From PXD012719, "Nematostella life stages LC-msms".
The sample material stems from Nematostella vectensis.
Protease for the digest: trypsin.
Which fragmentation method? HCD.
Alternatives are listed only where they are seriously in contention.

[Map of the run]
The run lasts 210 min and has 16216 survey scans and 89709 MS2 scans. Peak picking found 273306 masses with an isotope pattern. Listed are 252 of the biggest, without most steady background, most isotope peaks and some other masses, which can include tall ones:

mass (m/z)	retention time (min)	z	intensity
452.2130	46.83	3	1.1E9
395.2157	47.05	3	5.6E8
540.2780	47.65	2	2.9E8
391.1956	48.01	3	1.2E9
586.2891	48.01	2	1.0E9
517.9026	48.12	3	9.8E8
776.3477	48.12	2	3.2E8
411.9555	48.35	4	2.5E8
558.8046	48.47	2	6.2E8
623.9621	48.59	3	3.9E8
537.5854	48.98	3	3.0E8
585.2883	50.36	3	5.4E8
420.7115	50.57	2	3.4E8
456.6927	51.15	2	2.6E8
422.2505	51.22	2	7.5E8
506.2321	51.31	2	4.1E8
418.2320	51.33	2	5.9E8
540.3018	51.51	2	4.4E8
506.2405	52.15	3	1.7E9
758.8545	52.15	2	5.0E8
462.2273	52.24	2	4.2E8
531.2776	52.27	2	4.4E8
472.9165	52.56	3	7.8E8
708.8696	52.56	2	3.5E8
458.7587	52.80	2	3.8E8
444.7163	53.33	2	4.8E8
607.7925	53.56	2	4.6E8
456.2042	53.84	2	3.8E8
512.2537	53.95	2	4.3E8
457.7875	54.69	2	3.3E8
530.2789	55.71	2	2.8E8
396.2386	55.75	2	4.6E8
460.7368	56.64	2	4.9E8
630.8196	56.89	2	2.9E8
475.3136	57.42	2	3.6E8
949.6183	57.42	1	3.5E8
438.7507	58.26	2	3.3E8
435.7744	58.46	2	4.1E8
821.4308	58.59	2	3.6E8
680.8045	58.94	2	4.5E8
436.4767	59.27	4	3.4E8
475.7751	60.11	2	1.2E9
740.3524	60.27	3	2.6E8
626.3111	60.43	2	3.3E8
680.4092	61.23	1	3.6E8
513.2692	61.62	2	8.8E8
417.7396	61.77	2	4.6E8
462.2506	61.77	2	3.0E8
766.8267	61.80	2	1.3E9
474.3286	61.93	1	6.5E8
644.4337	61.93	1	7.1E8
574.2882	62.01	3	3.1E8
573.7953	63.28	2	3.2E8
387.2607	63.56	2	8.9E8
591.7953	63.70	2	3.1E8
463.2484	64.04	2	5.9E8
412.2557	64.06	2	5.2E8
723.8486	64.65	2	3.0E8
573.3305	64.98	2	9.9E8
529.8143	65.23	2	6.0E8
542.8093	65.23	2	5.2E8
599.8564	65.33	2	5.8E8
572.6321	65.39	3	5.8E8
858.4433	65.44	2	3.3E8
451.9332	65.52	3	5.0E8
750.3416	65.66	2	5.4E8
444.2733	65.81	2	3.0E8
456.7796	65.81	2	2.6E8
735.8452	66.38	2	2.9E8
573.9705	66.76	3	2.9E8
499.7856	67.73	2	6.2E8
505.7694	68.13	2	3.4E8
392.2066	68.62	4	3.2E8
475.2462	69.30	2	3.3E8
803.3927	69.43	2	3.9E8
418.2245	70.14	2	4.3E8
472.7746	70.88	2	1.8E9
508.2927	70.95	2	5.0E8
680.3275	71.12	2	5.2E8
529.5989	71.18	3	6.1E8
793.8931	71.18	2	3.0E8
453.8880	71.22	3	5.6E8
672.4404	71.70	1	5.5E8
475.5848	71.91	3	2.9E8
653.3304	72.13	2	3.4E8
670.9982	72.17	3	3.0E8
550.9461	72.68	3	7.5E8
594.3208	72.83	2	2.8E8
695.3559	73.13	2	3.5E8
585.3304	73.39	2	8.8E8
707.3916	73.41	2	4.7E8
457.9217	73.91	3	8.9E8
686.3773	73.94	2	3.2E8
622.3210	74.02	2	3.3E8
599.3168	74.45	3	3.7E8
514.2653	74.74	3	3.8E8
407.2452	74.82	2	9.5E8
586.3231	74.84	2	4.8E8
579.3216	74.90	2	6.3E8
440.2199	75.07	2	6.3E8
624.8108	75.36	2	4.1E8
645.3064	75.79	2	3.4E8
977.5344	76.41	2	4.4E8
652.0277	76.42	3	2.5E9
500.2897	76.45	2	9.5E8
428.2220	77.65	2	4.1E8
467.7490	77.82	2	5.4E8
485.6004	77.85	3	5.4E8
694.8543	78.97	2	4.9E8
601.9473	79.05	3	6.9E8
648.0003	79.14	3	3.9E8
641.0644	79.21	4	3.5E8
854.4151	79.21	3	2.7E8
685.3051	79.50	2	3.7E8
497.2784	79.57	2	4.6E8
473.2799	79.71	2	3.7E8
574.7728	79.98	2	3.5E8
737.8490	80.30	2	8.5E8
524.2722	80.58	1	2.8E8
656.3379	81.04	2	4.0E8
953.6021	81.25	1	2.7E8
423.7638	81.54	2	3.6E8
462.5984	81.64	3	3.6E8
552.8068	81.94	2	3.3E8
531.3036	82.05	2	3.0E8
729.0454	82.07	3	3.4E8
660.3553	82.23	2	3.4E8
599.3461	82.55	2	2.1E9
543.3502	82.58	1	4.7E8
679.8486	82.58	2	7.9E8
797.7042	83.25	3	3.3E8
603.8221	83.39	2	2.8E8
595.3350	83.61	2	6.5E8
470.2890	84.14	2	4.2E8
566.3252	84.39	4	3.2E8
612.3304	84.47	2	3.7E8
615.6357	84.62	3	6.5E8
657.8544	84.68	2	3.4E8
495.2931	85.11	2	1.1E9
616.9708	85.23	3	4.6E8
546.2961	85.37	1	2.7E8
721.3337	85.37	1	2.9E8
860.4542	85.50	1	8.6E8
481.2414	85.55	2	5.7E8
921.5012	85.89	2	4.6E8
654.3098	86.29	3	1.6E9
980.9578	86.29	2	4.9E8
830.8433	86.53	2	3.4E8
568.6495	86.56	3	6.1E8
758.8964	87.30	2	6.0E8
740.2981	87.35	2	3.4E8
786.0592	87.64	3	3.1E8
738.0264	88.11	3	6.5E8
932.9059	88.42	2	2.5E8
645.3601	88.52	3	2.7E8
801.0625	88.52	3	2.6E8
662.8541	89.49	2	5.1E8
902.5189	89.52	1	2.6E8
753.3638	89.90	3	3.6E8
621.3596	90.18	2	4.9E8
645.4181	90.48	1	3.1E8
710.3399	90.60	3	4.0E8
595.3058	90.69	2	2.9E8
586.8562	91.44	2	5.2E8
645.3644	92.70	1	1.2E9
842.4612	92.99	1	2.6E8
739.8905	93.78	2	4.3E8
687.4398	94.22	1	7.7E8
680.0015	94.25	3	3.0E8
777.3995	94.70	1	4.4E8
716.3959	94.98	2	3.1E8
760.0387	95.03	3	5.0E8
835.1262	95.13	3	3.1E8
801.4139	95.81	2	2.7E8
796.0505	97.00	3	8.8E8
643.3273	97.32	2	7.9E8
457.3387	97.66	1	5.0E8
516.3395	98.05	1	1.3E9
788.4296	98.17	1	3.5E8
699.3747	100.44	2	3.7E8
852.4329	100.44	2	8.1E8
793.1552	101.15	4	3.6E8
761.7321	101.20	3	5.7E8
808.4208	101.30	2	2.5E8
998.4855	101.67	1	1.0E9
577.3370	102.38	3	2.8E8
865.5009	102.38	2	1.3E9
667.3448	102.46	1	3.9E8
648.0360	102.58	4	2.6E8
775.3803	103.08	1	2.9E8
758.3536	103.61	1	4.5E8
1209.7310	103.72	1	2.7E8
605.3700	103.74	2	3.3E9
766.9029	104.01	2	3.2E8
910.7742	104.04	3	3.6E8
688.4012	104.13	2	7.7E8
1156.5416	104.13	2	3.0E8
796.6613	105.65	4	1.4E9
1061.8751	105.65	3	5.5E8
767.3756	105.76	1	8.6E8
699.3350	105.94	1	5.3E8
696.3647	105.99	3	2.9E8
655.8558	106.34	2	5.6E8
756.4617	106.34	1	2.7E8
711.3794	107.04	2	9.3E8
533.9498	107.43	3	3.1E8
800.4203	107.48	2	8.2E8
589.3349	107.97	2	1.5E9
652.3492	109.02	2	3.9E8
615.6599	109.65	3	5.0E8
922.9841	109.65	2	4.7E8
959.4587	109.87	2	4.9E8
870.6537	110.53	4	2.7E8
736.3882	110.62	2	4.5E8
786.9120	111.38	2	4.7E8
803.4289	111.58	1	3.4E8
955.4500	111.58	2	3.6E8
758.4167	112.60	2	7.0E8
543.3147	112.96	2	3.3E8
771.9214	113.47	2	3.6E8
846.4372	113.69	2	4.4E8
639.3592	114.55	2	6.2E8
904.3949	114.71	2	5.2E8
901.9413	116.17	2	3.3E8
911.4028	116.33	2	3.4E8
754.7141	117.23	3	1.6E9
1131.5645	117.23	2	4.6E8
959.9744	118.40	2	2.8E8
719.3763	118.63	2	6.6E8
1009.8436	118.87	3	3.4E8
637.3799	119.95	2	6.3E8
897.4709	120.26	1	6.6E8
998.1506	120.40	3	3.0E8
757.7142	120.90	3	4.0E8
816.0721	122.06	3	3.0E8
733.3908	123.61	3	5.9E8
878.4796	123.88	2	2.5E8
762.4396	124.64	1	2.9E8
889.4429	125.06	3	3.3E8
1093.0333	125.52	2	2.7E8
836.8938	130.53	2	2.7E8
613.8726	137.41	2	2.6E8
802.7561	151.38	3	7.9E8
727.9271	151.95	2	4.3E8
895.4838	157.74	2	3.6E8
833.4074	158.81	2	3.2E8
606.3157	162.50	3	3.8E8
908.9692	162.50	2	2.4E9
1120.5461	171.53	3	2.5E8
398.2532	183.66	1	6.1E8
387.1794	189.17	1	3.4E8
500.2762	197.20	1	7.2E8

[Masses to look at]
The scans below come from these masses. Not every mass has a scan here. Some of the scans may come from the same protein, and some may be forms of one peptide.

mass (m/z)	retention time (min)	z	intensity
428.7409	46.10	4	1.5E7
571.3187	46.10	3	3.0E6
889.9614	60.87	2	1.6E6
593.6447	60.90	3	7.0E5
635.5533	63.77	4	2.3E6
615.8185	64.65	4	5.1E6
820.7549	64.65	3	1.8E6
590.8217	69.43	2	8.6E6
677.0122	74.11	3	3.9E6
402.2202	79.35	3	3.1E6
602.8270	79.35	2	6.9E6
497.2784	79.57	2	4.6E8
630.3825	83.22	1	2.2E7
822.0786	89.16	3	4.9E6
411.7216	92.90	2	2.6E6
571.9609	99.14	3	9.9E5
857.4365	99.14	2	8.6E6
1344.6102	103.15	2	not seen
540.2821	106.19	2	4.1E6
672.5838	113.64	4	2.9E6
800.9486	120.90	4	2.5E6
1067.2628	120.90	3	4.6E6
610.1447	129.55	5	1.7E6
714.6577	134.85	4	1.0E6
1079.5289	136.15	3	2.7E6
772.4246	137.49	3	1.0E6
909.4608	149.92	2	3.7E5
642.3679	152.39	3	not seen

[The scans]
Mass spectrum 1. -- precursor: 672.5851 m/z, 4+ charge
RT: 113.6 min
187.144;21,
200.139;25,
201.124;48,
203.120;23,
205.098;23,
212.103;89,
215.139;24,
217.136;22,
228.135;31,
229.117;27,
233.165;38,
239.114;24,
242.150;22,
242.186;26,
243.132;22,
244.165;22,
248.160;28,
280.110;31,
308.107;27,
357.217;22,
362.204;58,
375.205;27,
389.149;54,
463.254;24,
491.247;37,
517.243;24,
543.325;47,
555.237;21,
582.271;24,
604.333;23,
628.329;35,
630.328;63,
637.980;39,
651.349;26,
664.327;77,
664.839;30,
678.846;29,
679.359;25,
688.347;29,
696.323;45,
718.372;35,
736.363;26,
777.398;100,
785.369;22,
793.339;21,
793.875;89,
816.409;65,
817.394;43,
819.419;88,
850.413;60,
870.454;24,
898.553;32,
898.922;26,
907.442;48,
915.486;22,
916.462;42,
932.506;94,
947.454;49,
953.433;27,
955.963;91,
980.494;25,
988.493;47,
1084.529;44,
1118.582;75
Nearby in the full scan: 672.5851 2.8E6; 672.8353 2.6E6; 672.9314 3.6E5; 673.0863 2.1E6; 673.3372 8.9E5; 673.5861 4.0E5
Best candidate: LKDIC(cam)FPNIDDTHWLTNLENTK
How sure: very high, 99%
Protein: phosphatidylinositol-3,5-bisphosphate 3-phosphatase (NEMVEDRAFT_v1g241000, A7RVM7)
Annotated peaks: internal LT-CO 187.144, internal NI-CO 200.139, internal DI-CO 201.124, internal PN 212.103, internal LT 215.139, internal NI 228.135, internal DI 229.117, internal TH 239.114, b2+ 242.186, internal LE 243.132, y2+ 248.160, internal C(cam)F-CO 280.110, internal C(cam)F 308.107, b3+ 357.217, y3+ 362.204, internal DIC(cam) 389.149, y4+ 491.247, internal KDIC(cam) 517.243, internal PNIDD 555.237, y5+ 604.333, y10++ 628.329, b5+ 630.328, y11++ 678.846, y6+ 718.372, y12++ 736.363, b6+ 777.398, b13++ 785.369, y13++ 793.875, y7+ 819.419, y14++ 850.413, y15-NH3++ 898.922, y15++ 907.442, y8-NH3+ 915.486, y8+ 932.506, y16-NH3++ 947.454, y16++ 955.963, b8+ 988.493, y9+ 1118.582

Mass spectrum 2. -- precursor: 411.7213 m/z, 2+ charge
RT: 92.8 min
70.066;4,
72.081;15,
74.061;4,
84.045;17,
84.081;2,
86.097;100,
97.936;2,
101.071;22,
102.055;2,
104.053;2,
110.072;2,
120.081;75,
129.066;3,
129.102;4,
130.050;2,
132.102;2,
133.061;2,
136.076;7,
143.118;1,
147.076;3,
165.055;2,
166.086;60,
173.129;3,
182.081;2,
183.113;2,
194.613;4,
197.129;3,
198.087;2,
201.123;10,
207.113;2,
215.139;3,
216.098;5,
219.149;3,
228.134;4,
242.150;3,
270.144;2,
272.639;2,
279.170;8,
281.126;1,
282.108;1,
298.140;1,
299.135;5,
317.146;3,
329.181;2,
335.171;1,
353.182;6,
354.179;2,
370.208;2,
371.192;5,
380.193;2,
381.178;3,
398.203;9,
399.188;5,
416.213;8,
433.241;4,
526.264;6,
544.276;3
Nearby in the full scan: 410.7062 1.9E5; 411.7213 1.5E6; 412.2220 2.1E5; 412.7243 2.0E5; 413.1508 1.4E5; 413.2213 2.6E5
Best candidate: QSTVQLF
How sure: high, 95%
Protein: 60S ribosomal protein L7a (NEMVEDRAFT_v1g236492, A7RN14)
Annotated peaks: imm. V 72.081, imm. T 74.061, imm. Q-NH3 84.045, imm. L/I 86.097, a1+ 101.071, imm. F 120.081, y1+ 166.086, internal TV-CO 173.129, internal TV-H2O 183.113, b2-H2O+ 198.087, internal TV 201.123, b2+ 216.098, internal VQ 228.134, internal QL 242.150, y2+ 279.170, b3-H2O+ 299.135, b3+ 317.146, internal TVQ 329.181, b4-H2O+ 398.203, b4-NH3+ 399.188, b4+ 416.213, b5-H2O+ 526.264, b5+ 544.276

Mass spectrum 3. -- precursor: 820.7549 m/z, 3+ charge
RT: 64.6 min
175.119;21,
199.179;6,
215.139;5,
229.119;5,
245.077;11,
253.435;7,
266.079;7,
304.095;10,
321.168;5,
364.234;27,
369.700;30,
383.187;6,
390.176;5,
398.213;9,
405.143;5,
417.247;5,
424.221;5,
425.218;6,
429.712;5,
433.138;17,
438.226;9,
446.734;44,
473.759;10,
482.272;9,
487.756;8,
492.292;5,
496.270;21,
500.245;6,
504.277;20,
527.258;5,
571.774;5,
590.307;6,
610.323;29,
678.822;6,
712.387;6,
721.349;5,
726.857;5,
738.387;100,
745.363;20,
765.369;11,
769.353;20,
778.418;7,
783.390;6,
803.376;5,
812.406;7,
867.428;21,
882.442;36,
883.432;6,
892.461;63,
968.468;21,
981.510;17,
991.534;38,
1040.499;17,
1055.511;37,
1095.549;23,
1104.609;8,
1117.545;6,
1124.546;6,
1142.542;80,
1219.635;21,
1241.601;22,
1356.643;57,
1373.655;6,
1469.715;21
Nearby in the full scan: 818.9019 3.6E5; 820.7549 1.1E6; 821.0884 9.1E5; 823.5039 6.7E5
Best candidate: ILHQTANNVIDVSSTEPHSLER
How sure: very high, 99%
Protein: Ragulator complex protein LAMTOR1 (NEMVEDRAFT_v1g237860, A7RFI0)
Annotated peaks: y1+ 175.119, a2+ 199.179, internal ID 229.119, y5++ 321.168, b3+ 364.234, y6++ 369.700, y3+ 417.247, y7-H2O++ 425.218, b8-NH3++ 438.226, b8++ 446.734, b9-NH3++ 487.756, b4+ 492.292, b9++ 496.270, y4+ 504.277, y10++ 571.774, b11++ 610.323, y12++ 678.822, y13-NH3++ 726.857, y6+ 738.387, y20+++ 745.363, b7+ 778.418, y7+ 867.428, b8+ 892.461, y8+ 968.468, b9+ 991.534, y19-NH3++ 1040.499, y9+ 1055.511, b10+ 1104.609, y20++ 1117.545, y10-H2O+ 1124.546, y10+ 1142.542, b11+ 1219.635, y11+ 1241.601, y12+ 1356.643, y13+ 1469.715

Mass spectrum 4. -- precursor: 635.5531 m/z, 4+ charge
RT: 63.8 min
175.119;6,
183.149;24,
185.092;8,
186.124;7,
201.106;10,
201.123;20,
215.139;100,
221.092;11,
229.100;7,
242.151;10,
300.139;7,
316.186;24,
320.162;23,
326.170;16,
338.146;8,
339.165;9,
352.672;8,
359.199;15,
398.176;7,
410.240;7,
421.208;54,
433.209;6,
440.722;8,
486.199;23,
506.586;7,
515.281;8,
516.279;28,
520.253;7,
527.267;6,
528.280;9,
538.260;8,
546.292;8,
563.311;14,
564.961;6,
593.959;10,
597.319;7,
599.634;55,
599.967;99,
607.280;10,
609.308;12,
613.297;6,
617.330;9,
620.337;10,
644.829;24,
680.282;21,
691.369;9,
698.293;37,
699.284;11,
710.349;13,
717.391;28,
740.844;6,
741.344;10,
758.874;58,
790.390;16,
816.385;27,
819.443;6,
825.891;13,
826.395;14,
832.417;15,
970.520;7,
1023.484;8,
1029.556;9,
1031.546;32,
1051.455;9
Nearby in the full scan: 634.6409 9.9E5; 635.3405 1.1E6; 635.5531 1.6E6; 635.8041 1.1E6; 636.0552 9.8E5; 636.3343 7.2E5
Best candidate: EAHVTC(cam)PIDPMAADPDKQTTVSR
How sure: very high, 99%
Protein: Presequence protease, mitochondrial (NEMVEDRAFT_v1g88690, A7RPA0)
Annotated peaks: y1+ 175.119, internal PMA 300.139, internal PID 326.170, b3+ 338.146, b7++ 398.176, y7++ 410.240, internal C(cam)PID 486.199, y9++ 516.279, b5-H2O+ 520.253, b5+ 538.260, y5-NH3+ 546.292, y5+ 563.311, y11++ 609.308, y12++ 644.829, b6-H2O+ 680.282, y6+ 691.369, b6+ 698.293, y13++ 710.349, y14++ 758.874, y15++ 816.385, y9+ 1031.546

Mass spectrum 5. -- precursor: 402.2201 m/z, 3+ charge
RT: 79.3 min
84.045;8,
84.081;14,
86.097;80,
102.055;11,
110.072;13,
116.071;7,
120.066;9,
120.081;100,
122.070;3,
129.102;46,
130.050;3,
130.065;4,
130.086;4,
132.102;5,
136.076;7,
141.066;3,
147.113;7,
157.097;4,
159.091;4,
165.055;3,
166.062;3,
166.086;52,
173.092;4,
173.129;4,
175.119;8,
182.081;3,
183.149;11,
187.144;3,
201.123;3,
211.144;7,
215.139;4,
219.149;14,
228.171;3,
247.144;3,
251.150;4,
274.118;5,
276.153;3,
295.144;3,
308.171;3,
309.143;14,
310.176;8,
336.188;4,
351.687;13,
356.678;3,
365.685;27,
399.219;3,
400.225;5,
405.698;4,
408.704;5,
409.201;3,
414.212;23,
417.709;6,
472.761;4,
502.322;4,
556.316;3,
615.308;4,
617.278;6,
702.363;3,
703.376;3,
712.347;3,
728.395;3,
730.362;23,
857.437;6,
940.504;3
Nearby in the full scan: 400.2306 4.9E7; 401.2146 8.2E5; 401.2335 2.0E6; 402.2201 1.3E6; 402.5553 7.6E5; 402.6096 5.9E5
Best candidate: HVHENLPLVF
How sure: high, 95%
Protein: JmjC domain-containing protein (NEMVEDRAFT_v1g248390, A7T0R8)
Annotated peaks: imm. E-H2O 84.045, imm. L/I 86.097, imm. E 102.055, imm. H 110.072, imm. F 120.081, y1+ 166.086, internal LP-CO 183.149, internal LP 211.144, y2-H2O+ 247.144, b5++ 309.143, b6-H2O++ 356.678, b6++ 365.685, b7-NH3++ 405.698, b7++ 414.212, b5+ 617.278, a6+ 702.363, b6-H2O+ 712.347, b6+ 730.362, b8+ 940.504

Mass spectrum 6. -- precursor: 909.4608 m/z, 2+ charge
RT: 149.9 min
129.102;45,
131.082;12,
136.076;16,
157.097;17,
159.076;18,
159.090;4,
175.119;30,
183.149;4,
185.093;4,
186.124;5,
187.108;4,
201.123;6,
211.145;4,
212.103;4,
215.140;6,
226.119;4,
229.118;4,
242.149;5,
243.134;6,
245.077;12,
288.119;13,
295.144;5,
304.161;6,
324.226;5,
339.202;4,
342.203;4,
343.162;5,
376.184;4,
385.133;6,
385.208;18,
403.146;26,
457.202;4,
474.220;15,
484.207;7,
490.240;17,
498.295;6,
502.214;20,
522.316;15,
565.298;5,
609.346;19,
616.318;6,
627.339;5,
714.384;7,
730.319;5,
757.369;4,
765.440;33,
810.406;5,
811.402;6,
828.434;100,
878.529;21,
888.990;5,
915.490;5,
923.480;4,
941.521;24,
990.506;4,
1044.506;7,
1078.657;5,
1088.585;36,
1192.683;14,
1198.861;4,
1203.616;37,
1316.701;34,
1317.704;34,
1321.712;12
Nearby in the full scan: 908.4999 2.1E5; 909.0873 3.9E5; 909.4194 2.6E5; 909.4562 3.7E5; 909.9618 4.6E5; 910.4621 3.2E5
Best candidate: SAEDVLDFLPQLWER
How sure: very high, 99%
Protein: Proteasome-associated protein ECM29 homolog (NEMVEDRAFT_v1g100515, A7S164)
Annotated peaks: a2+ 131.082, b2+ 159.076, imm. W 159.090, y1+ 175.119, internal LP-CO 183.149, internal LD-CO 201.123, internal LP 211.145, internal PQ 226.119, internal LD 229.118, internal QL 242.149, internal ED 245.077, b3+ 288.119, y2+ 304.161, internal LPQ 339.202, internal LDF 376.184, b4-H2O+ 385.133, b4+ 403.146, a5+ 474.220, b5-H2O+ 484.207, y3+ 490.240, b5+ 502.214, b7+ 730.319, y6-NH3+ 811.402, y6+ 828.434, y7+ 941.521, y8+ 1088.585, y9+ 1203.616, y10+ 1316.701, y10+ 13C 1317.704

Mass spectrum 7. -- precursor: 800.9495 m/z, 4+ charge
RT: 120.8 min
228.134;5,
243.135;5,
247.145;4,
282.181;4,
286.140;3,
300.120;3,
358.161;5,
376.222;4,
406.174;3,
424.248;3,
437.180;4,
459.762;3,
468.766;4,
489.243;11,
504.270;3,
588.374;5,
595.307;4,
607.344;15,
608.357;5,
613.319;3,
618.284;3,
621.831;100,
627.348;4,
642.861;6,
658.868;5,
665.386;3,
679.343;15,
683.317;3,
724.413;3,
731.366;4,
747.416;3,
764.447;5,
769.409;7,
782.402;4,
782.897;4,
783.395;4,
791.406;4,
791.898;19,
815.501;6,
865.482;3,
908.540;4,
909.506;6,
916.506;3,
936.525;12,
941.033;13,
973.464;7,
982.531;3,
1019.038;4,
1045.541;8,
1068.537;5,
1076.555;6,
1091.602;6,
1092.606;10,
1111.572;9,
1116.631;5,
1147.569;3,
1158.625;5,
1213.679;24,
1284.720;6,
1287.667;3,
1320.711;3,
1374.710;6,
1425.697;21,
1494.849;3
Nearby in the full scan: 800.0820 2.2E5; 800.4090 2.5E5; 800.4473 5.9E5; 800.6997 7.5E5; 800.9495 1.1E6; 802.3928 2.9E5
Best candidate: GRPLPSGVTAPSTILAADPIAPSDVNLVISAAK as its M+2 isotope
How sure: high, 90%
Protein: Ragulator complex protein LAMTOR1 (NEMVEDRAFT_v1g237860, A7RFI0)
Annotated peaks: internal PIA 282.181, internal PST 286.140, internal PSD 300.120, y4+ 376.222, b9-H2O++ 424.248, b10-H2O++ 459.762, b10++ 468.766, y6+ 588.374, y12++ 607.344, b6+ 608.357, y13++ 642.861, b14-H2O++ 658.868, b15++ 724.413, b8-NH3+ 747.416, b8+ 764.447, y8+ 815.501, b9+ 865.482, b10+ 936.525, y11+ 1116.631, y24-H2O++ 1158.625, y12+ 1213.679, y13+ 1284.720, y15+ 1494.849

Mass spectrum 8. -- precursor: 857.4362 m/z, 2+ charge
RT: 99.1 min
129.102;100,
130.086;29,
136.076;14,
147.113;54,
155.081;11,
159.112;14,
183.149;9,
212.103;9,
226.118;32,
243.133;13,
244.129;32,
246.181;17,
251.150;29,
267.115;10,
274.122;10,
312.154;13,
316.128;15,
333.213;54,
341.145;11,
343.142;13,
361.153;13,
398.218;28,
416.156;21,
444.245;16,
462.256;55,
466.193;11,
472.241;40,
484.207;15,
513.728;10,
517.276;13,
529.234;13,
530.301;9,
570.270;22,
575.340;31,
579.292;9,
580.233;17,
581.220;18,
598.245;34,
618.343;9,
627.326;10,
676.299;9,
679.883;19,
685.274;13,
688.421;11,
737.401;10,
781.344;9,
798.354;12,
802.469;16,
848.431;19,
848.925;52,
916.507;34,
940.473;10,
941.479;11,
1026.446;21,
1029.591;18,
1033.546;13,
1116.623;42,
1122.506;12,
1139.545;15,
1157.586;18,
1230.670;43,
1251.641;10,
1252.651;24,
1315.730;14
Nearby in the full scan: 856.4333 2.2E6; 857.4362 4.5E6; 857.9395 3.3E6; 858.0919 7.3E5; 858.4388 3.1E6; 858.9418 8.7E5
Best candidate: (pyro)-QEDKNSLNNLIESVK
How sure: very high, 99%
Protein: 60S ribosomal protein L7a (NEMVEDRAFT_v1g236492, A7RN14)
Annotated peaks: y1-H2O+ 129.102, y1-NH3+ 130.086, y1+ 147.113, internal IE 243.133, internal DK 244.129, y2+ 246.181, y3+ 333.213, y4-H2O+ 444.245, y4+ 462.256, b4-H2O+ 466.193, b4+ 484.207, b9++ 513.728, b10++ 570.270, y5+ 575.340, b5-H2O+ 580.233, b5-NH3+ 581.220, b5+ 598.245, y12++ 679.883, b6+ 685.274, y6+ 688.421, y13++ 737.401, b7-NH3+ 781.344, b7+ 798.354, y7+ 802.469, prec-H2O++ 848.431, prec-NH3++ 848.925, y8+ 916.507, b9+ 1026.446, y9+ 1029.591, y10+ 1116.623, b10-NH3+ 1122.506, b10+ 1139.545, y11+ 1230.670

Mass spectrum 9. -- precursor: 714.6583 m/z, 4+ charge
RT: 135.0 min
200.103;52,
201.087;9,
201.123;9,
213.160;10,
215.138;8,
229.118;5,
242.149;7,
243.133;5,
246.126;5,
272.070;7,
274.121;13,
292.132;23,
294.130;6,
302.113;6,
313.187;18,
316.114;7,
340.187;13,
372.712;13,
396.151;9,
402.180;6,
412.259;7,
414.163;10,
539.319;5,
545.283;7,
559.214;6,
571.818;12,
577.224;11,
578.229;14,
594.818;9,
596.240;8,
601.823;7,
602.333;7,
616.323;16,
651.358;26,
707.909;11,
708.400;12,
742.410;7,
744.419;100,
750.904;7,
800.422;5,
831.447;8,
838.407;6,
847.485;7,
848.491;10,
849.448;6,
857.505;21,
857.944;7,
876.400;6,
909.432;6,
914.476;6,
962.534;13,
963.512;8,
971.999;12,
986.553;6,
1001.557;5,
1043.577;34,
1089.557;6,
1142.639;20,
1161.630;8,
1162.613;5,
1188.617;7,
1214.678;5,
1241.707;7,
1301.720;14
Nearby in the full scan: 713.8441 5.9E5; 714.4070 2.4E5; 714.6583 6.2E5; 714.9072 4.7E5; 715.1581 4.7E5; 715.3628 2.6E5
Best candidate: AQLVVIAHDVDPIEIVVWLPALC(cam)RK as its M+1 isotope
How sure: high, 90%
Protein: 60S ribosomal protein L7a (NEMVEDRAFT_v1g236492, A7RN14)
Annotated peaks: b2+ 200.103, internal LV 213.160, internal IE-CO 215.138, internal QL 242.149, internal IE 243.133, internal LC(cam)-CO 246.126, internal LC(cam) 274.121, b3+ 313.187, internal PIE 340.187, y6++ 372.712, b4+ 412.259, y9++ 571.818, y6+ 744.419, b14++ 750.904, y14++ 847.485, y7+ 857.505, y8+ 1043.577, y9+ 1142.639, b11+ 1161.630, y10+ 1241.707

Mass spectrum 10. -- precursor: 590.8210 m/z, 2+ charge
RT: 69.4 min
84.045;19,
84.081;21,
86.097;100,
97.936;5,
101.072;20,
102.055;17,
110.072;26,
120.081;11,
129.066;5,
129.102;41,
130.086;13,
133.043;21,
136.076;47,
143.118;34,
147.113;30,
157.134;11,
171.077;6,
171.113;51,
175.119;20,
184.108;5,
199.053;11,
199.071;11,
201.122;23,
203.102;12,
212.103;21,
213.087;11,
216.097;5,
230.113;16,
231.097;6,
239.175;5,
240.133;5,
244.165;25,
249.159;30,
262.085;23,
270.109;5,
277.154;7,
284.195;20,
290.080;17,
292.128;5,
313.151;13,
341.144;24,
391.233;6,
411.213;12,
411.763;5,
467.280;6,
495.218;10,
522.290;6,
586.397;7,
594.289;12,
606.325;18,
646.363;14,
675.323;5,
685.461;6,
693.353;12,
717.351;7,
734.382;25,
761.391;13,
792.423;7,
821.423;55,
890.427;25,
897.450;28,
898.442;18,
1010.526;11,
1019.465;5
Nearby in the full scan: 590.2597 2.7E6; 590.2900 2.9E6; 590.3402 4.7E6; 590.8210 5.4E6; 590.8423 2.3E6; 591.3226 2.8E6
Best candidate: VALYQSQFPK
How sure: very high, 99%
Protein: Cytochrome c oxidase subunit 4 (NEMVEDRAFT_v1g240152, A7RRF4)
Annotated peaks: imm. Q-NH3 84.045, imm. K-NH3 84.081, imm. L/I 86.097, imm. Q 101.072, imm. F 120.081, y1-H2O+ 129.102, y1-NH3+ 130.086, imm. Y 136.076, a2+ 143.118, y1+ 147.113, b2+ 171.113, y2+ 244.165, b3+ 284.195, y3+ 391.233, y5+ 606.325, y6-NH3+ 717.351, y6+ 734.382, y7+ 897.450, y8+ 1010.526

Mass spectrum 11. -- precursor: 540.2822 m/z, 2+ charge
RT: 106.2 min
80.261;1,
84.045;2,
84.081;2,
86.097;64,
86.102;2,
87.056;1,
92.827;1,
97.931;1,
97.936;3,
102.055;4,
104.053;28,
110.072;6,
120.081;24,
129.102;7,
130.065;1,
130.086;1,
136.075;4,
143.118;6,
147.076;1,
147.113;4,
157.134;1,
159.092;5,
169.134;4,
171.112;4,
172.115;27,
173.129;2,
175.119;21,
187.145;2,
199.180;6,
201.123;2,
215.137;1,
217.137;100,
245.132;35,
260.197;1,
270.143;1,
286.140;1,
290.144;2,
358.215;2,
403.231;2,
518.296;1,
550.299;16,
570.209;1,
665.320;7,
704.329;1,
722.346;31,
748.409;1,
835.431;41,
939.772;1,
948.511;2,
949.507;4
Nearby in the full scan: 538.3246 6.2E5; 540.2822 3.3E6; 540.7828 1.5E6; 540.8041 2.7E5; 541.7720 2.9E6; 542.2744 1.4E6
Best candidate: MLLGDFIDR
How sure: very high, 99%
Protein: JmjC domain-containing protein (NEMVEDRAFT_v1g248390, A7T0R8)
Annotated peaks: imm. L/I 86.097, imm. M 104.053, imm. F 120.081, internal LG-CO 143.118, internal LG 171.112, y1+ 175.119, a2+ 217.137, b2+ 245.132, internal LGD 286.140, y2+ 290.144, b3+ 358.215, y3+ 403.231, y4+ 550.299, y5+ 665.320, y6-H2O+ 704.329, y6+ 722.346, y7+ 835.431, y8+ 948.511

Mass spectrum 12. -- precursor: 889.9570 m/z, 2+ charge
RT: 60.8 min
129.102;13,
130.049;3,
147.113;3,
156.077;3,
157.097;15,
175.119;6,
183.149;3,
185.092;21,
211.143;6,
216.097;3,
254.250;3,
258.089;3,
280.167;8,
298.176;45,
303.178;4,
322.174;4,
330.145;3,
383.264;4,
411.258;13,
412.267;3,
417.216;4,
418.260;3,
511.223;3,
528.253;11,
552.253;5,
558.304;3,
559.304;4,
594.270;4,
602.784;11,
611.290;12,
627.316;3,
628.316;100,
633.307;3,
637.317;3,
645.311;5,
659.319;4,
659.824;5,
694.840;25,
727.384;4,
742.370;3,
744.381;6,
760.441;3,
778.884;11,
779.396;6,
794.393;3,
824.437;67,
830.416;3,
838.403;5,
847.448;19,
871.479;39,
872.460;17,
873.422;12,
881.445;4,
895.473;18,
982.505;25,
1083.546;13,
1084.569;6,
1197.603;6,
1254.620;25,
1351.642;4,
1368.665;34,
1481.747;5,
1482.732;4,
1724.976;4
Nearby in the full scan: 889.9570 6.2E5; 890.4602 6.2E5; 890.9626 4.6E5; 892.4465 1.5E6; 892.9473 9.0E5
Best candidate: SPLLNGNTSAPVPNNQR
How sure: very high, 99%
Protein: Ragulator complex protein LAMTOR1 (NEMVEDRAFT_v1g237860, A7RFI0)
Annotated peaks: a2+ 157.097, y1+ 175.119, internal PL-CO 183.149, b2+ 185.092, internal PL 211.143, internal NT 216.097, b3-H2O+ 280.167, b3+ 298.176, y2+ 303.178, a4+ 383.264, b4+ 411.258, y3+ 417.216, y5-NH3+ 611.290, y5+ 628.316, y6+ 727.384, y7+ 824.437, prec-NH3++ 881.445, y8+ 895.473, y9+ 982.505, y10+ 1083.546, y11+ 1197.603, y12+ 1254.620, y13-NH3+ 1351.642, y13+ 1368.665, y14+ 1481.747

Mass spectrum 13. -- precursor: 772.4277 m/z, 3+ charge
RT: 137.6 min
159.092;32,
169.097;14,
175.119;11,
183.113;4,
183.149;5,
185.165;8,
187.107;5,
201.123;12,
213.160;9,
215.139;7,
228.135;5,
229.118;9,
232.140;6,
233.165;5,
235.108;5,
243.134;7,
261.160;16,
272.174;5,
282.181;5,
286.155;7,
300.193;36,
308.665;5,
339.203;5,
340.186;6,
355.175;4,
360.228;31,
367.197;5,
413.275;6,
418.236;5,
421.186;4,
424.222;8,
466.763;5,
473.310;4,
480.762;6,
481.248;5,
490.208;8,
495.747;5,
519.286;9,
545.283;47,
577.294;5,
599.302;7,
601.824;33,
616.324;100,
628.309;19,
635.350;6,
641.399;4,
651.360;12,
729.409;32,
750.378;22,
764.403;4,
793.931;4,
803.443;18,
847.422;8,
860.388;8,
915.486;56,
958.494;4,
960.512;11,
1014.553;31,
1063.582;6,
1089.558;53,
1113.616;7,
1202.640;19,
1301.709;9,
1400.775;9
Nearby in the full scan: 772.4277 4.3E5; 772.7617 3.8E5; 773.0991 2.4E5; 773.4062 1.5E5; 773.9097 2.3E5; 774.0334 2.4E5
Best candidate: VIAHDVDPIEIVVWLPALC(cam)R
How sure: very high, 99%
Protein: 60S ribosomal protein L7a (NEMVEDRAFT_v1g236492, A7RN14)
Annotated peaks: imm. W 159.092, internal PA 169.097, y1+ 175.119, a2+ 185.165, b2+ 213.160, internal IE-CO 215.139, internal IE 243.134, internal LPA 282.181, internal VW 286.155, y5++ 308.665, internal PIE 340.186, b8++ 424.222, b9++ 480.762, b10++ 545.283, y5-NH3+ 599.302, b11++ 601.824, y5+ 616.324, b6+ 635.350, b12++ 651.360, y6+ 729.409, b7+ 750.378, b14++ 793.931, b8+ 847.422, y7+ 915.486, b9+ 960.512, y8+ 1014.553, b10+ 1089.558, y9+ 1113.616, b11+ 1202.640, b12+ 1301.709, b13+ 1400.775

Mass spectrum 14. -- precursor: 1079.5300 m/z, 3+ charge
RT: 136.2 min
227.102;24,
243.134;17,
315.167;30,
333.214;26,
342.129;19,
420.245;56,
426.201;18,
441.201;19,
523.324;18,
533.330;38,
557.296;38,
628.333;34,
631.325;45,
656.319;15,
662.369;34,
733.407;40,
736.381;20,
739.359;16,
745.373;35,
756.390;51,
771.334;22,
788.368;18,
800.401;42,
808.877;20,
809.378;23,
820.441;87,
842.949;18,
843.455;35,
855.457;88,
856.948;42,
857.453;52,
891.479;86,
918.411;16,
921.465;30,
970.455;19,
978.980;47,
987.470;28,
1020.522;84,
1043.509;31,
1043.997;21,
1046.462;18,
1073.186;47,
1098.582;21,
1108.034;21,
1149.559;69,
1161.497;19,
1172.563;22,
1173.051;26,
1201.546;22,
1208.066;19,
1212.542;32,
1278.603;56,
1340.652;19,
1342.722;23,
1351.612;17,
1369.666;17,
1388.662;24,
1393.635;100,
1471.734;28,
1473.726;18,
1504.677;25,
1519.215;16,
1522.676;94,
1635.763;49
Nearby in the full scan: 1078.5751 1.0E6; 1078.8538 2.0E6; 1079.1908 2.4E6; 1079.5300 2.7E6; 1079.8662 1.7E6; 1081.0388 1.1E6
Best candidate: unknown

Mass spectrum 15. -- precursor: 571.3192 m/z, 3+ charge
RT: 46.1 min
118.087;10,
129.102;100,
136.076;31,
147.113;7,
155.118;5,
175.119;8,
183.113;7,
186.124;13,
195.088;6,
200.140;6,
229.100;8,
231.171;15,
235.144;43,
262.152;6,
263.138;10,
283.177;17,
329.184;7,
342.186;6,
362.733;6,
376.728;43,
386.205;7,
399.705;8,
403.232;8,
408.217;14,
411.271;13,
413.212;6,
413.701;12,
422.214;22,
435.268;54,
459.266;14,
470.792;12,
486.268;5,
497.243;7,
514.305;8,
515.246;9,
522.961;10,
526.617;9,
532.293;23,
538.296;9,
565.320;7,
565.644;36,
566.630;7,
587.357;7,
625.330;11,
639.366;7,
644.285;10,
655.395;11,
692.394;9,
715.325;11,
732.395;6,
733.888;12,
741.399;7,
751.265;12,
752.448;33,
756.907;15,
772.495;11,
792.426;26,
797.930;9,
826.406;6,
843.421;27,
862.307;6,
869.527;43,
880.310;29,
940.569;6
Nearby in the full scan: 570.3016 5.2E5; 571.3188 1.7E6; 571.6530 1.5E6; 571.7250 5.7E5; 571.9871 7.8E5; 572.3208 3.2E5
Best candidate: AEGKEEAPGKKPMLVK
How sure: high, 90%
Protein: 60S ribosomal protein L7a (NEMVEDRAFT_v1g236492, A7RN14)
Annotated peaks: y1-H2O+ 129.102, y1+ 147.113, b4+ 386.205, b5+ 515.246, prec-H2O+++ 565.320, prec-NH3+++ 565.644, y5+ 587.357, b6+ 644.285, b7+ 715.325, b14++ 733.888

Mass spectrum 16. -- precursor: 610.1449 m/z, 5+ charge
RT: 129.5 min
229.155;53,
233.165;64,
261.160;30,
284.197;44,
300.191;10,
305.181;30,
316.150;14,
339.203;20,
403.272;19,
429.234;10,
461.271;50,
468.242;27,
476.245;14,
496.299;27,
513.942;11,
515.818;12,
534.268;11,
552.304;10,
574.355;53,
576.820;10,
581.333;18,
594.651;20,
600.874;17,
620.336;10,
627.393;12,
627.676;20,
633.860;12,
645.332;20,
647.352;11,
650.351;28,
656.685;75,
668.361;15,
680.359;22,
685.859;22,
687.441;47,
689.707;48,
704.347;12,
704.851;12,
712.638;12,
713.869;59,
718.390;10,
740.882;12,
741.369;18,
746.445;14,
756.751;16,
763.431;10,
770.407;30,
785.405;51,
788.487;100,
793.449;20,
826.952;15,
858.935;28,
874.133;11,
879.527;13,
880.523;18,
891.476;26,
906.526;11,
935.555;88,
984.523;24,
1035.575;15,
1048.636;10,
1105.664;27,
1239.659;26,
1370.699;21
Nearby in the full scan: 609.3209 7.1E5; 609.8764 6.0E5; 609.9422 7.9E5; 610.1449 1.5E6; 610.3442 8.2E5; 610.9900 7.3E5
Best candidate: VVPIQELSLVSVELIHDATGAQHLHIAR as its M+1 isotope
How sure: high, 90%
Protein: Presequence protease, mitochondrial (NEMVEDRAFT_v1g88690, A7RPA0)
Annotated peaks: internal SLV 300.191, internal SVE 316.150, internal PIQ 339.203, internal SVEL 429.234, internal PIQE 468.242, y13+++ 476.245, y4+ 496.299, y14+++ 513.942, y10++ 552.304, internal PIQEL 581.333, y16+++ 594.651, y17+++ 627.676, y18+++ 656.685, internal PIQELS 668.361, y19+++ 689.707, y13++ 713.869, y6+ 746.445, y14++ 770.407, y15++ 826.952, y16++ 891.476, y18++ 984.523

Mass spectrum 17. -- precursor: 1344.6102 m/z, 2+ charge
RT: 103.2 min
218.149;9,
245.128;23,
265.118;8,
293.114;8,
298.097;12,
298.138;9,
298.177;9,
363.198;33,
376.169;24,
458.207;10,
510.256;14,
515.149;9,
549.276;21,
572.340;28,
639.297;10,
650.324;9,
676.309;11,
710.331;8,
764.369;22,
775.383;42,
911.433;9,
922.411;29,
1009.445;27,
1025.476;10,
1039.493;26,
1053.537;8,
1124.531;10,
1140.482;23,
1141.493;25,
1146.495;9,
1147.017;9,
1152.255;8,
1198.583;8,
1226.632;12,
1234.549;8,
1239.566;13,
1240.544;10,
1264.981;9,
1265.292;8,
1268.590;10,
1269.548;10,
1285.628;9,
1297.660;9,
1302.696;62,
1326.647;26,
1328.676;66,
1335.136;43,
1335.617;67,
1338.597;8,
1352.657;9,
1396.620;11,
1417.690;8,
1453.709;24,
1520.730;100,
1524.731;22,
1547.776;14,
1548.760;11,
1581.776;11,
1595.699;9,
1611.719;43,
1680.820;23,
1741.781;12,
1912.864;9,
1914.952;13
Best candidate: EYFVDN(deam)THNLTLVMSPDAEYEAK as its M+1 isotope
How sure: high, 85%
Protein: Presequence protease, mitochondrial (NEMVEDRAFT_v1g88690, A7RPA0)
Annotated peaks: y2+ 218.149, a2+ 265.118, b2+ 293.114, y4+ 510.256, y5+ 639.297, y6+ 710.331, y14-NH3++ 775.383, y8+ 922.411, y9+ 1009.445, y20++ 1124.531, y10+ 1140.482, y10+ 13C 1141.493, b10+ 1234.549, y11+ 1239.566, prec-NH3++ 1335.617, y12+ 1352.657, y13+ 1453.709, y14-H2O+ 1548.760, y15+ 1680.820

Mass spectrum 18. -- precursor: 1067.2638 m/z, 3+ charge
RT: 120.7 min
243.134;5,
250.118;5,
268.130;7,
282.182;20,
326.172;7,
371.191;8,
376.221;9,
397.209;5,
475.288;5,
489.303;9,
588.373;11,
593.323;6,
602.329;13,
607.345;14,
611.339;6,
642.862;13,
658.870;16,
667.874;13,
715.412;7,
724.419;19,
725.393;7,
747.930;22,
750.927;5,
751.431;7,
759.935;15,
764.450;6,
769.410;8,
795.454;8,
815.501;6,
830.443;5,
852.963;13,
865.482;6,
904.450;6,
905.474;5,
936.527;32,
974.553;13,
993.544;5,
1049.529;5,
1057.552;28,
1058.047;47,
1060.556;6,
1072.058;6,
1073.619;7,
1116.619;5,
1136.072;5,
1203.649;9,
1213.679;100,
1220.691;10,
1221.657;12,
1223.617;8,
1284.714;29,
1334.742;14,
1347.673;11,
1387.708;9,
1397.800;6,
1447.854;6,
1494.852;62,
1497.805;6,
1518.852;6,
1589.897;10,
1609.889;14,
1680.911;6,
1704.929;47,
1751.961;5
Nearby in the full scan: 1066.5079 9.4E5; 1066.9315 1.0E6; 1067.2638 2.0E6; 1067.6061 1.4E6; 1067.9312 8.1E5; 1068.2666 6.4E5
Best candidate: GRPLPSGVTAPSTILAADPIAPSDVNLVISAAK as its M+1 isotope
How sure: very high, 99%
Protein: Ragulator complex protein LAMTOR1 (NEMVEDRAFT_v1g237860, A7RFI0)
Annotated peaks: internal PIA 282.182, internal DPI 326.172, internal LAAD 371.191, y4+ 376.221, internal ADPI 397.209, y5+ 489.303, y6+ 588.373, b13-H2O++ 602.329, y12++ 607.345, b13++ 611.339, y13++ 642.862, b14-H2O++ 658.870, b14++ 667.874, b15-H2O++ 715.412, b15++ 724.419, y15++ 747.930, b16-H2O++ 750.927, b16-NH3++ 751.431, b16++ 759.935, b8+ 764.450, b17++ 795.454, y8+ 815.501, b18++ 852.963, b9+ 865.482, b10+ 936.527, b21++ 993.544, y11+ 1116.619, b13-H2O+ 1203.649, y12+ 1213.679, b13+ 1221.657, y13+ 1284.714, b14+ 1334.742, y14+ 1397.800, y15+ 1494.852, b16+ 1518.852, b17+ 1589.897, y16+ 1609.889, y17+ 1680.911, b18+ 1704.929, y18+ 1751.961

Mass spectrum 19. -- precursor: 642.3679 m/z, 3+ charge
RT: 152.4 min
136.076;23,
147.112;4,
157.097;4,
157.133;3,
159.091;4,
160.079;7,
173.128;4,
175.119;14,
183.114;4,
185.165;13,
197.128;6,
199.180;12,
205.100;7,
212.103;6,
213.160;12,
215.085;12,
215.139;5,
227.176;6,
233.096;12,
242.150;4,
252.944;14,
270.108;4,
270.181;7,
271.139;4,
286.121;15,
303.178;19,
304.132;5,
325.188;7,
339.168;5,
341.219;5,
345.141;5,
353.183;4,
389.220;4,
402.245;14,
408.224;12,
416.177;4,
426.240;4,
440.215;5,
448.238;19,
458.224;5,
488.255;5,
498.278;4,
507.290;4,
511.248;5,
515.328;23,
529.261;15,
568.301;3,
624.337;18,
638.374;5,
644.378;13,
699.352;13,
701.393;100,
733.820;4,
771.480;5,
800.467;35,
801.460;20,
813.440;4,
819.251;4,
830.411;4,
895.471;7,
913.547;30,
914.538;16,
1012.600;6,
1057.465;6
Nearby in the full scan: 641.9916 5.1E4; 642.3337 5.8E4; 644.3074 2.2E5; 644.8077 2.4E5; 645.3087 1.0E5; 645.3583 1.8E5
Best candidate: MTAIAPNLTVLVGELVGAR
How sure: very high, 99%
Protein: Nucleolar protein 58 (NEMVEDRAFT_v1g238448, A7RI45)
Annotated peaks: internal VG 157.097, y1+ 175.119, internal VL-CO 185.165, internal LT-H2O 197.128, a2+ 205.100, internal PN 212.103, internal VL 213.160, b2-H2O+ 215.085, internal LT 215.139, b2+ 233.096, internal LVG 270.181, b3-H2O+ 286.121, y3+ 303.178, b3+ 304.132, internal PNL 325.188, internal LVGA 341.219, y4+ 402.245, b5+ 488.255, y5+ 515.328, y6+ 644.378, b7+ 699.352, y7+ 701.393, y8+ 800.467, b9-H2O+ 895.471, y9+ 913.547, y10+ 1012.600

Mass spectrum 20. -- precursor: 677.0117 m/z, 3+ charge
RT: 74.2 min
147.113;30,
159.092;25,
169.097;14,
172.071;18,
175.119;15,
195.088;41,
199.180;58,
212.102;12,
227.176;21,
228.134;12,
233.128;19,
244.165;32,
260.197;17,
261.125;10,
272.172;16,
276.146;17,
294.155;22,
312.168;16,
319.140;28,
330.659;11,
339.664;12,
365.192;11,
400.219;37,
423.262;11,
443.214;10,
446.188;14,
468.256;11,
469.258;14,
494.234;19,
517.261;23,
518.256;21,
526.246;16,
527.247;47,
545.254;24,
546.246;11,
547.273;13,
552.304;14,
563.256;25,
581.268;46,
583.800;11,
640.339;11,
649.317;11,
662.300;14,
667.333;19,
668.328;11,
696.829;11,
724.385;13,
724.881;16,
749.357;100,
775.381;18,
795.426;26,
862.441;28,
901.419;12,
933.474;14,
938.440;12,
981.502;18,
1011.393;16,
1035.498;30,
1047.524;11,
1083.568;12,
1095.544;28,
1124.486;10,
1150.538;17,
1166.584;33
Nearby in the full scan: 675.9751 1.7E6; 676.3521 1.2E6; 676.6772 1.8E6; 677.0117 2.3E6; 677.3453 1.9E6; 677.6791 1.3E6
Best candidate: HGVAESPAIANWKDEYLK as its M+1 isotope
How sure: very high, 99%
Protein: JmjC domain-containing protein (NEMVEDRAFT_v1g248390, A7T0R8)
Annotated peaks: y1+ 147.113, imm. W 159.092, internal PA 169.097, b2+ 195.088, internal GVA 228.134, y2+ 260.197, b3-H2O+ 276.146, b3+ 294.155, b7-H2O++ 330.659, b7++ 339.664, b4+ 365.192, y3+ 423.262, b5+ 494.234, y4+ 552.304, b6-H2O+ 563.256, b6+ 581.268, y9++ 583.800, y10++ 640.339, y5-H2O+ 649.317, y5+ 667.333, y12++ 724.385, y12++ 13C 724.881, b8+ 749.357, y6+ 795.426, b9+ 862.441, b10+ 933.474, y7+ 981.502, b11+ 1047.524, y8+ 1095.544, y9+ 1166.584

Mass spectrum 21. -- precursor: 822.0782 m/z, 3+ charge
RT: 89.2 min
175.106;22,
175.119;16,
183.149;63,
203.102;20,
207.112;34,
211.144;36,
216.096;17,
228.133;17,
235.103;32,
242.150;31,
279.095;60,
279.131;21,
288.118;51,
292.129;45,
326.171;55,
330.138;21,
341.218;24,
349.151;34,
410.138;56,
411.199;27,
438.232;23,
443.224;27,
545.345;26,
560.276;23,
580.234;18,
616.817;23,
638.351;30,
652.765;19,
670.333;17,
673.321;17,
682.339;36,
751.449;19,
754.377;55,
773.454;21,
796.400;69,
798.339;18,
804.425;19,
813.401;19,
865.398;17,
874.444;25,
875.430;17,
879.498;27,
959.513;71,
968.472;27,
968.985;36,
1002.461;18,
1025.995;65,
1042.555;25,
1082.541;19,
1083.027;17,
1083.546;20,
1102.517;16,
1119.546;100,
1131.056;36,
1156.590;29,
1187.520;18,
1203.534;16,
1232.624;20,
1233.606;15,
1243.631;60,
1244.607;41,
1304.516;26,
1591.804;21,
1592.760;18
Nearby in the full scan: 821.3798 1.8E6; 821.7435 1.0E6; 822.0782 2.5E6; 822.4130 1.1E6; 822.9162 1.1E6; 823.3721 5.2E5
Best candidate: TTPLDSTGVPHILEHTALC(cam)GSEK as its M+1 isotope
How sure: high, 90%
Protein: Presequence protease, mitochondrial (NEMVEDRAFT_v1g88690, A7RPA0)
Annotated peaks: a2+ 175.106, b2+ 203.102, internal PLD 326.171, y5+ 580.234, y12-H2O++ 670.333, y21+++ 754.377, y14++ 796.400, y8+ 865.398, y16++ 874.444, y18++ 968.472, y9+ 1002.461, y19++ 1025.995, y20++ 1082.541, y21++ 1131.056, y11+ 1244.607, y14+ 1591.804

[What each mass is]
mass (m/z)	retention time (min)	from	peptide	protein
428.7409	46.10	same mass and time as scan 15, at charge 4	AEGKEEAPGKKPMLVK	60S ribosomal protein L7a (A7RN14)
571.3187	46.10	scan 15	AEGKEEAPGKKPMLVK	60S ribosomal protein L7a (A7RN14)
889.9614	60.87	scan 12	SPLLNGNTSAPVPNNQR	Ragulator complex protein LAMTOR1 (A7RFI0)
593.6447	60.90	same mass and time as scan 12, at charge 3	SPLLNGNTSAPVPNNQR	Ragulator complex protein LAMTOR1 (A7RFI0)
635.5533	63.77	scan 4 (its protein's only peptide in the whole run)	EAHVTC(cam)PIDPMAADPDKQTTVSR	Presequence protease, mitochondrial (A7RPA0) (rests on one peptide)
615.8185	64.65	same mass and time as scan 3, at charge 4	ILHQTANNVIDVSSTEPHSLER	Ragulator complex protein LAMTOR1 (A7RFI0)
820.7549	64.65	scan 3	ILHQTANNVIDVSSTEPHSLER	Ragulator complex protein LAMTOR1 (A7RFI0)
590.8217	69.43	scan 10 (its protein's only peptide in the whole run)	VALYQSQFPK	Cytochrome c oxidase subunit 4 (A7RRF4) (rests on one peptide)
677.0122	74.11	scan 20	HGVAESPAIANWKDEYLK as its M+1 isotope	JmjC domain-containing protein (A7T0R8)
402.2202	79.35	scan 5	HVHENLPLVF	JmjC domain-containing protein (A7T0R8)
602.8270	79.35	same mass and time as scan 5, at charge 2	HVHENLPLVF	JmjC domain-containing protein (A7T0R8)
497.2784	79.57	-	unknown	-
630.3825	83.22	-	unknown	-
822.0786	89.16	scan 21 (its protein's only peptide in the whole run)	TTPLDSTGVPHILEHTALC(cam)GSEK as its M+1 isotope	Presequence protease, mitochondrial (A7RPA0) (rests on one peptide)
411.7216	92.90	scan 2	QSTVQLF	60S ribosomal protein L7a (A7RN14)
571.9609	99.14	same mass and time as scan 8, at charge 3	(pyro)-QEDKNSLNNLIESVK	60S ribosomal protein L7a (A7RN14)
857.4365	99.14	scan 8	(pyro)-QEDKNSLNNLIESVK	60S ribosomal protein L7a (A7RN14)
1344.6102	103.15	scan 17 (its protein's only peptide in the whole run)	EYFVDN(deam)THNLTLVMSPDAEYEAK as its M+1 isotope	Presequence protease, mitochondrial (A7RPA0) (rests on one peptide)
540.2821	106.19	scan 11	MLLGDFIDR	JmjC domain-containing protein (A7T0R8)
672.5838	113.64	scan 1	LKDIC(cam)FPNIDDTHWLTNLENTK	phosphatidylinositol-3,5-bisphosphate 3-phosphatase (A7RVM7)
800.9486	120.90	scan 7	GRPLPSGVTAPSTILAADPIAPSDVNLVISAAK as its M+2 isotope	Ragulator complex protein LAMTOR1 (A7RFI0)
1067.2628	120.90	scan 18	GRPLPSGVTAPSTILAADPIAPSDVNLVISAAK as its M+1 isotope	Ragulator complex protein LAMTOR1 (A7RFI0)
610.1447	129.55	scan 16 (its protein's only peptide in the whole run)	VVPIQELSLVSVELIHDATGAQHLHIAR as its M+1 isotope	Presequence protease, mitochondrial (A7RPA0) (rests on one peptide)
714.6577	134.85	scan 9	AQLVVIAHDVDPIEIVVWLPALC(cam)RK as its M+1 isotope	60S ribosomal protein L7a (A7RN14)
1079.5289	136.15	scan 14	unknown	-
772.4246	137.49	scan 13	VIAHDVDPIEIVVWLPALC(cam)R	60S ribosomal protein L7a (A7RN14)
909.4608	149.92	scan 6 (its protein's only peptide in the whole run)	SAEDVLDFLPQLWER	Proteasome-associated protein ECM29 homolog (A7S164) (rests on one peptide)
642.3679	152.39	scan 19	MTAIAPNLTVLVGELVGAR	Nucleolar protein 58 (A7RI45)

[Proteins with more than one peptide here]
- Scans 2, 8, 9, 13 and 15: 5 peptides of 60S ribosomal protein L7a (NEMVEDRAFT_v1g236492, A7RN14). These scans cover residues 90-96, 122-137, 152-176 and 209-223 of its 263 residues.
- Scans 3, 7, 12 and 18: 3 peptides of Ragulator complex protein LAMTOR1 (NEMVEDRAFT_v1g237860, A7RFI0). These scans cover residues 21-37, 62-83 and 108-140 of its 164 residues.
- Scans 4, 16, 17 and 21: 4 peptides of Presequence protease, mitochondrial (NEMVEDRAFT_v1g88690, A7RPA0). These scans cover residues 16-43, 56-78, 270-292 and 453-475 of its 1001 residues.
- Scans 5, 11 and 20: 3 peptides of JmjC domain-containing protein (NEMVEDRAFT_v1g248390, A7T0R8). These scans cover residues 32-41, 43-60 and 85-93 of its 360 residues.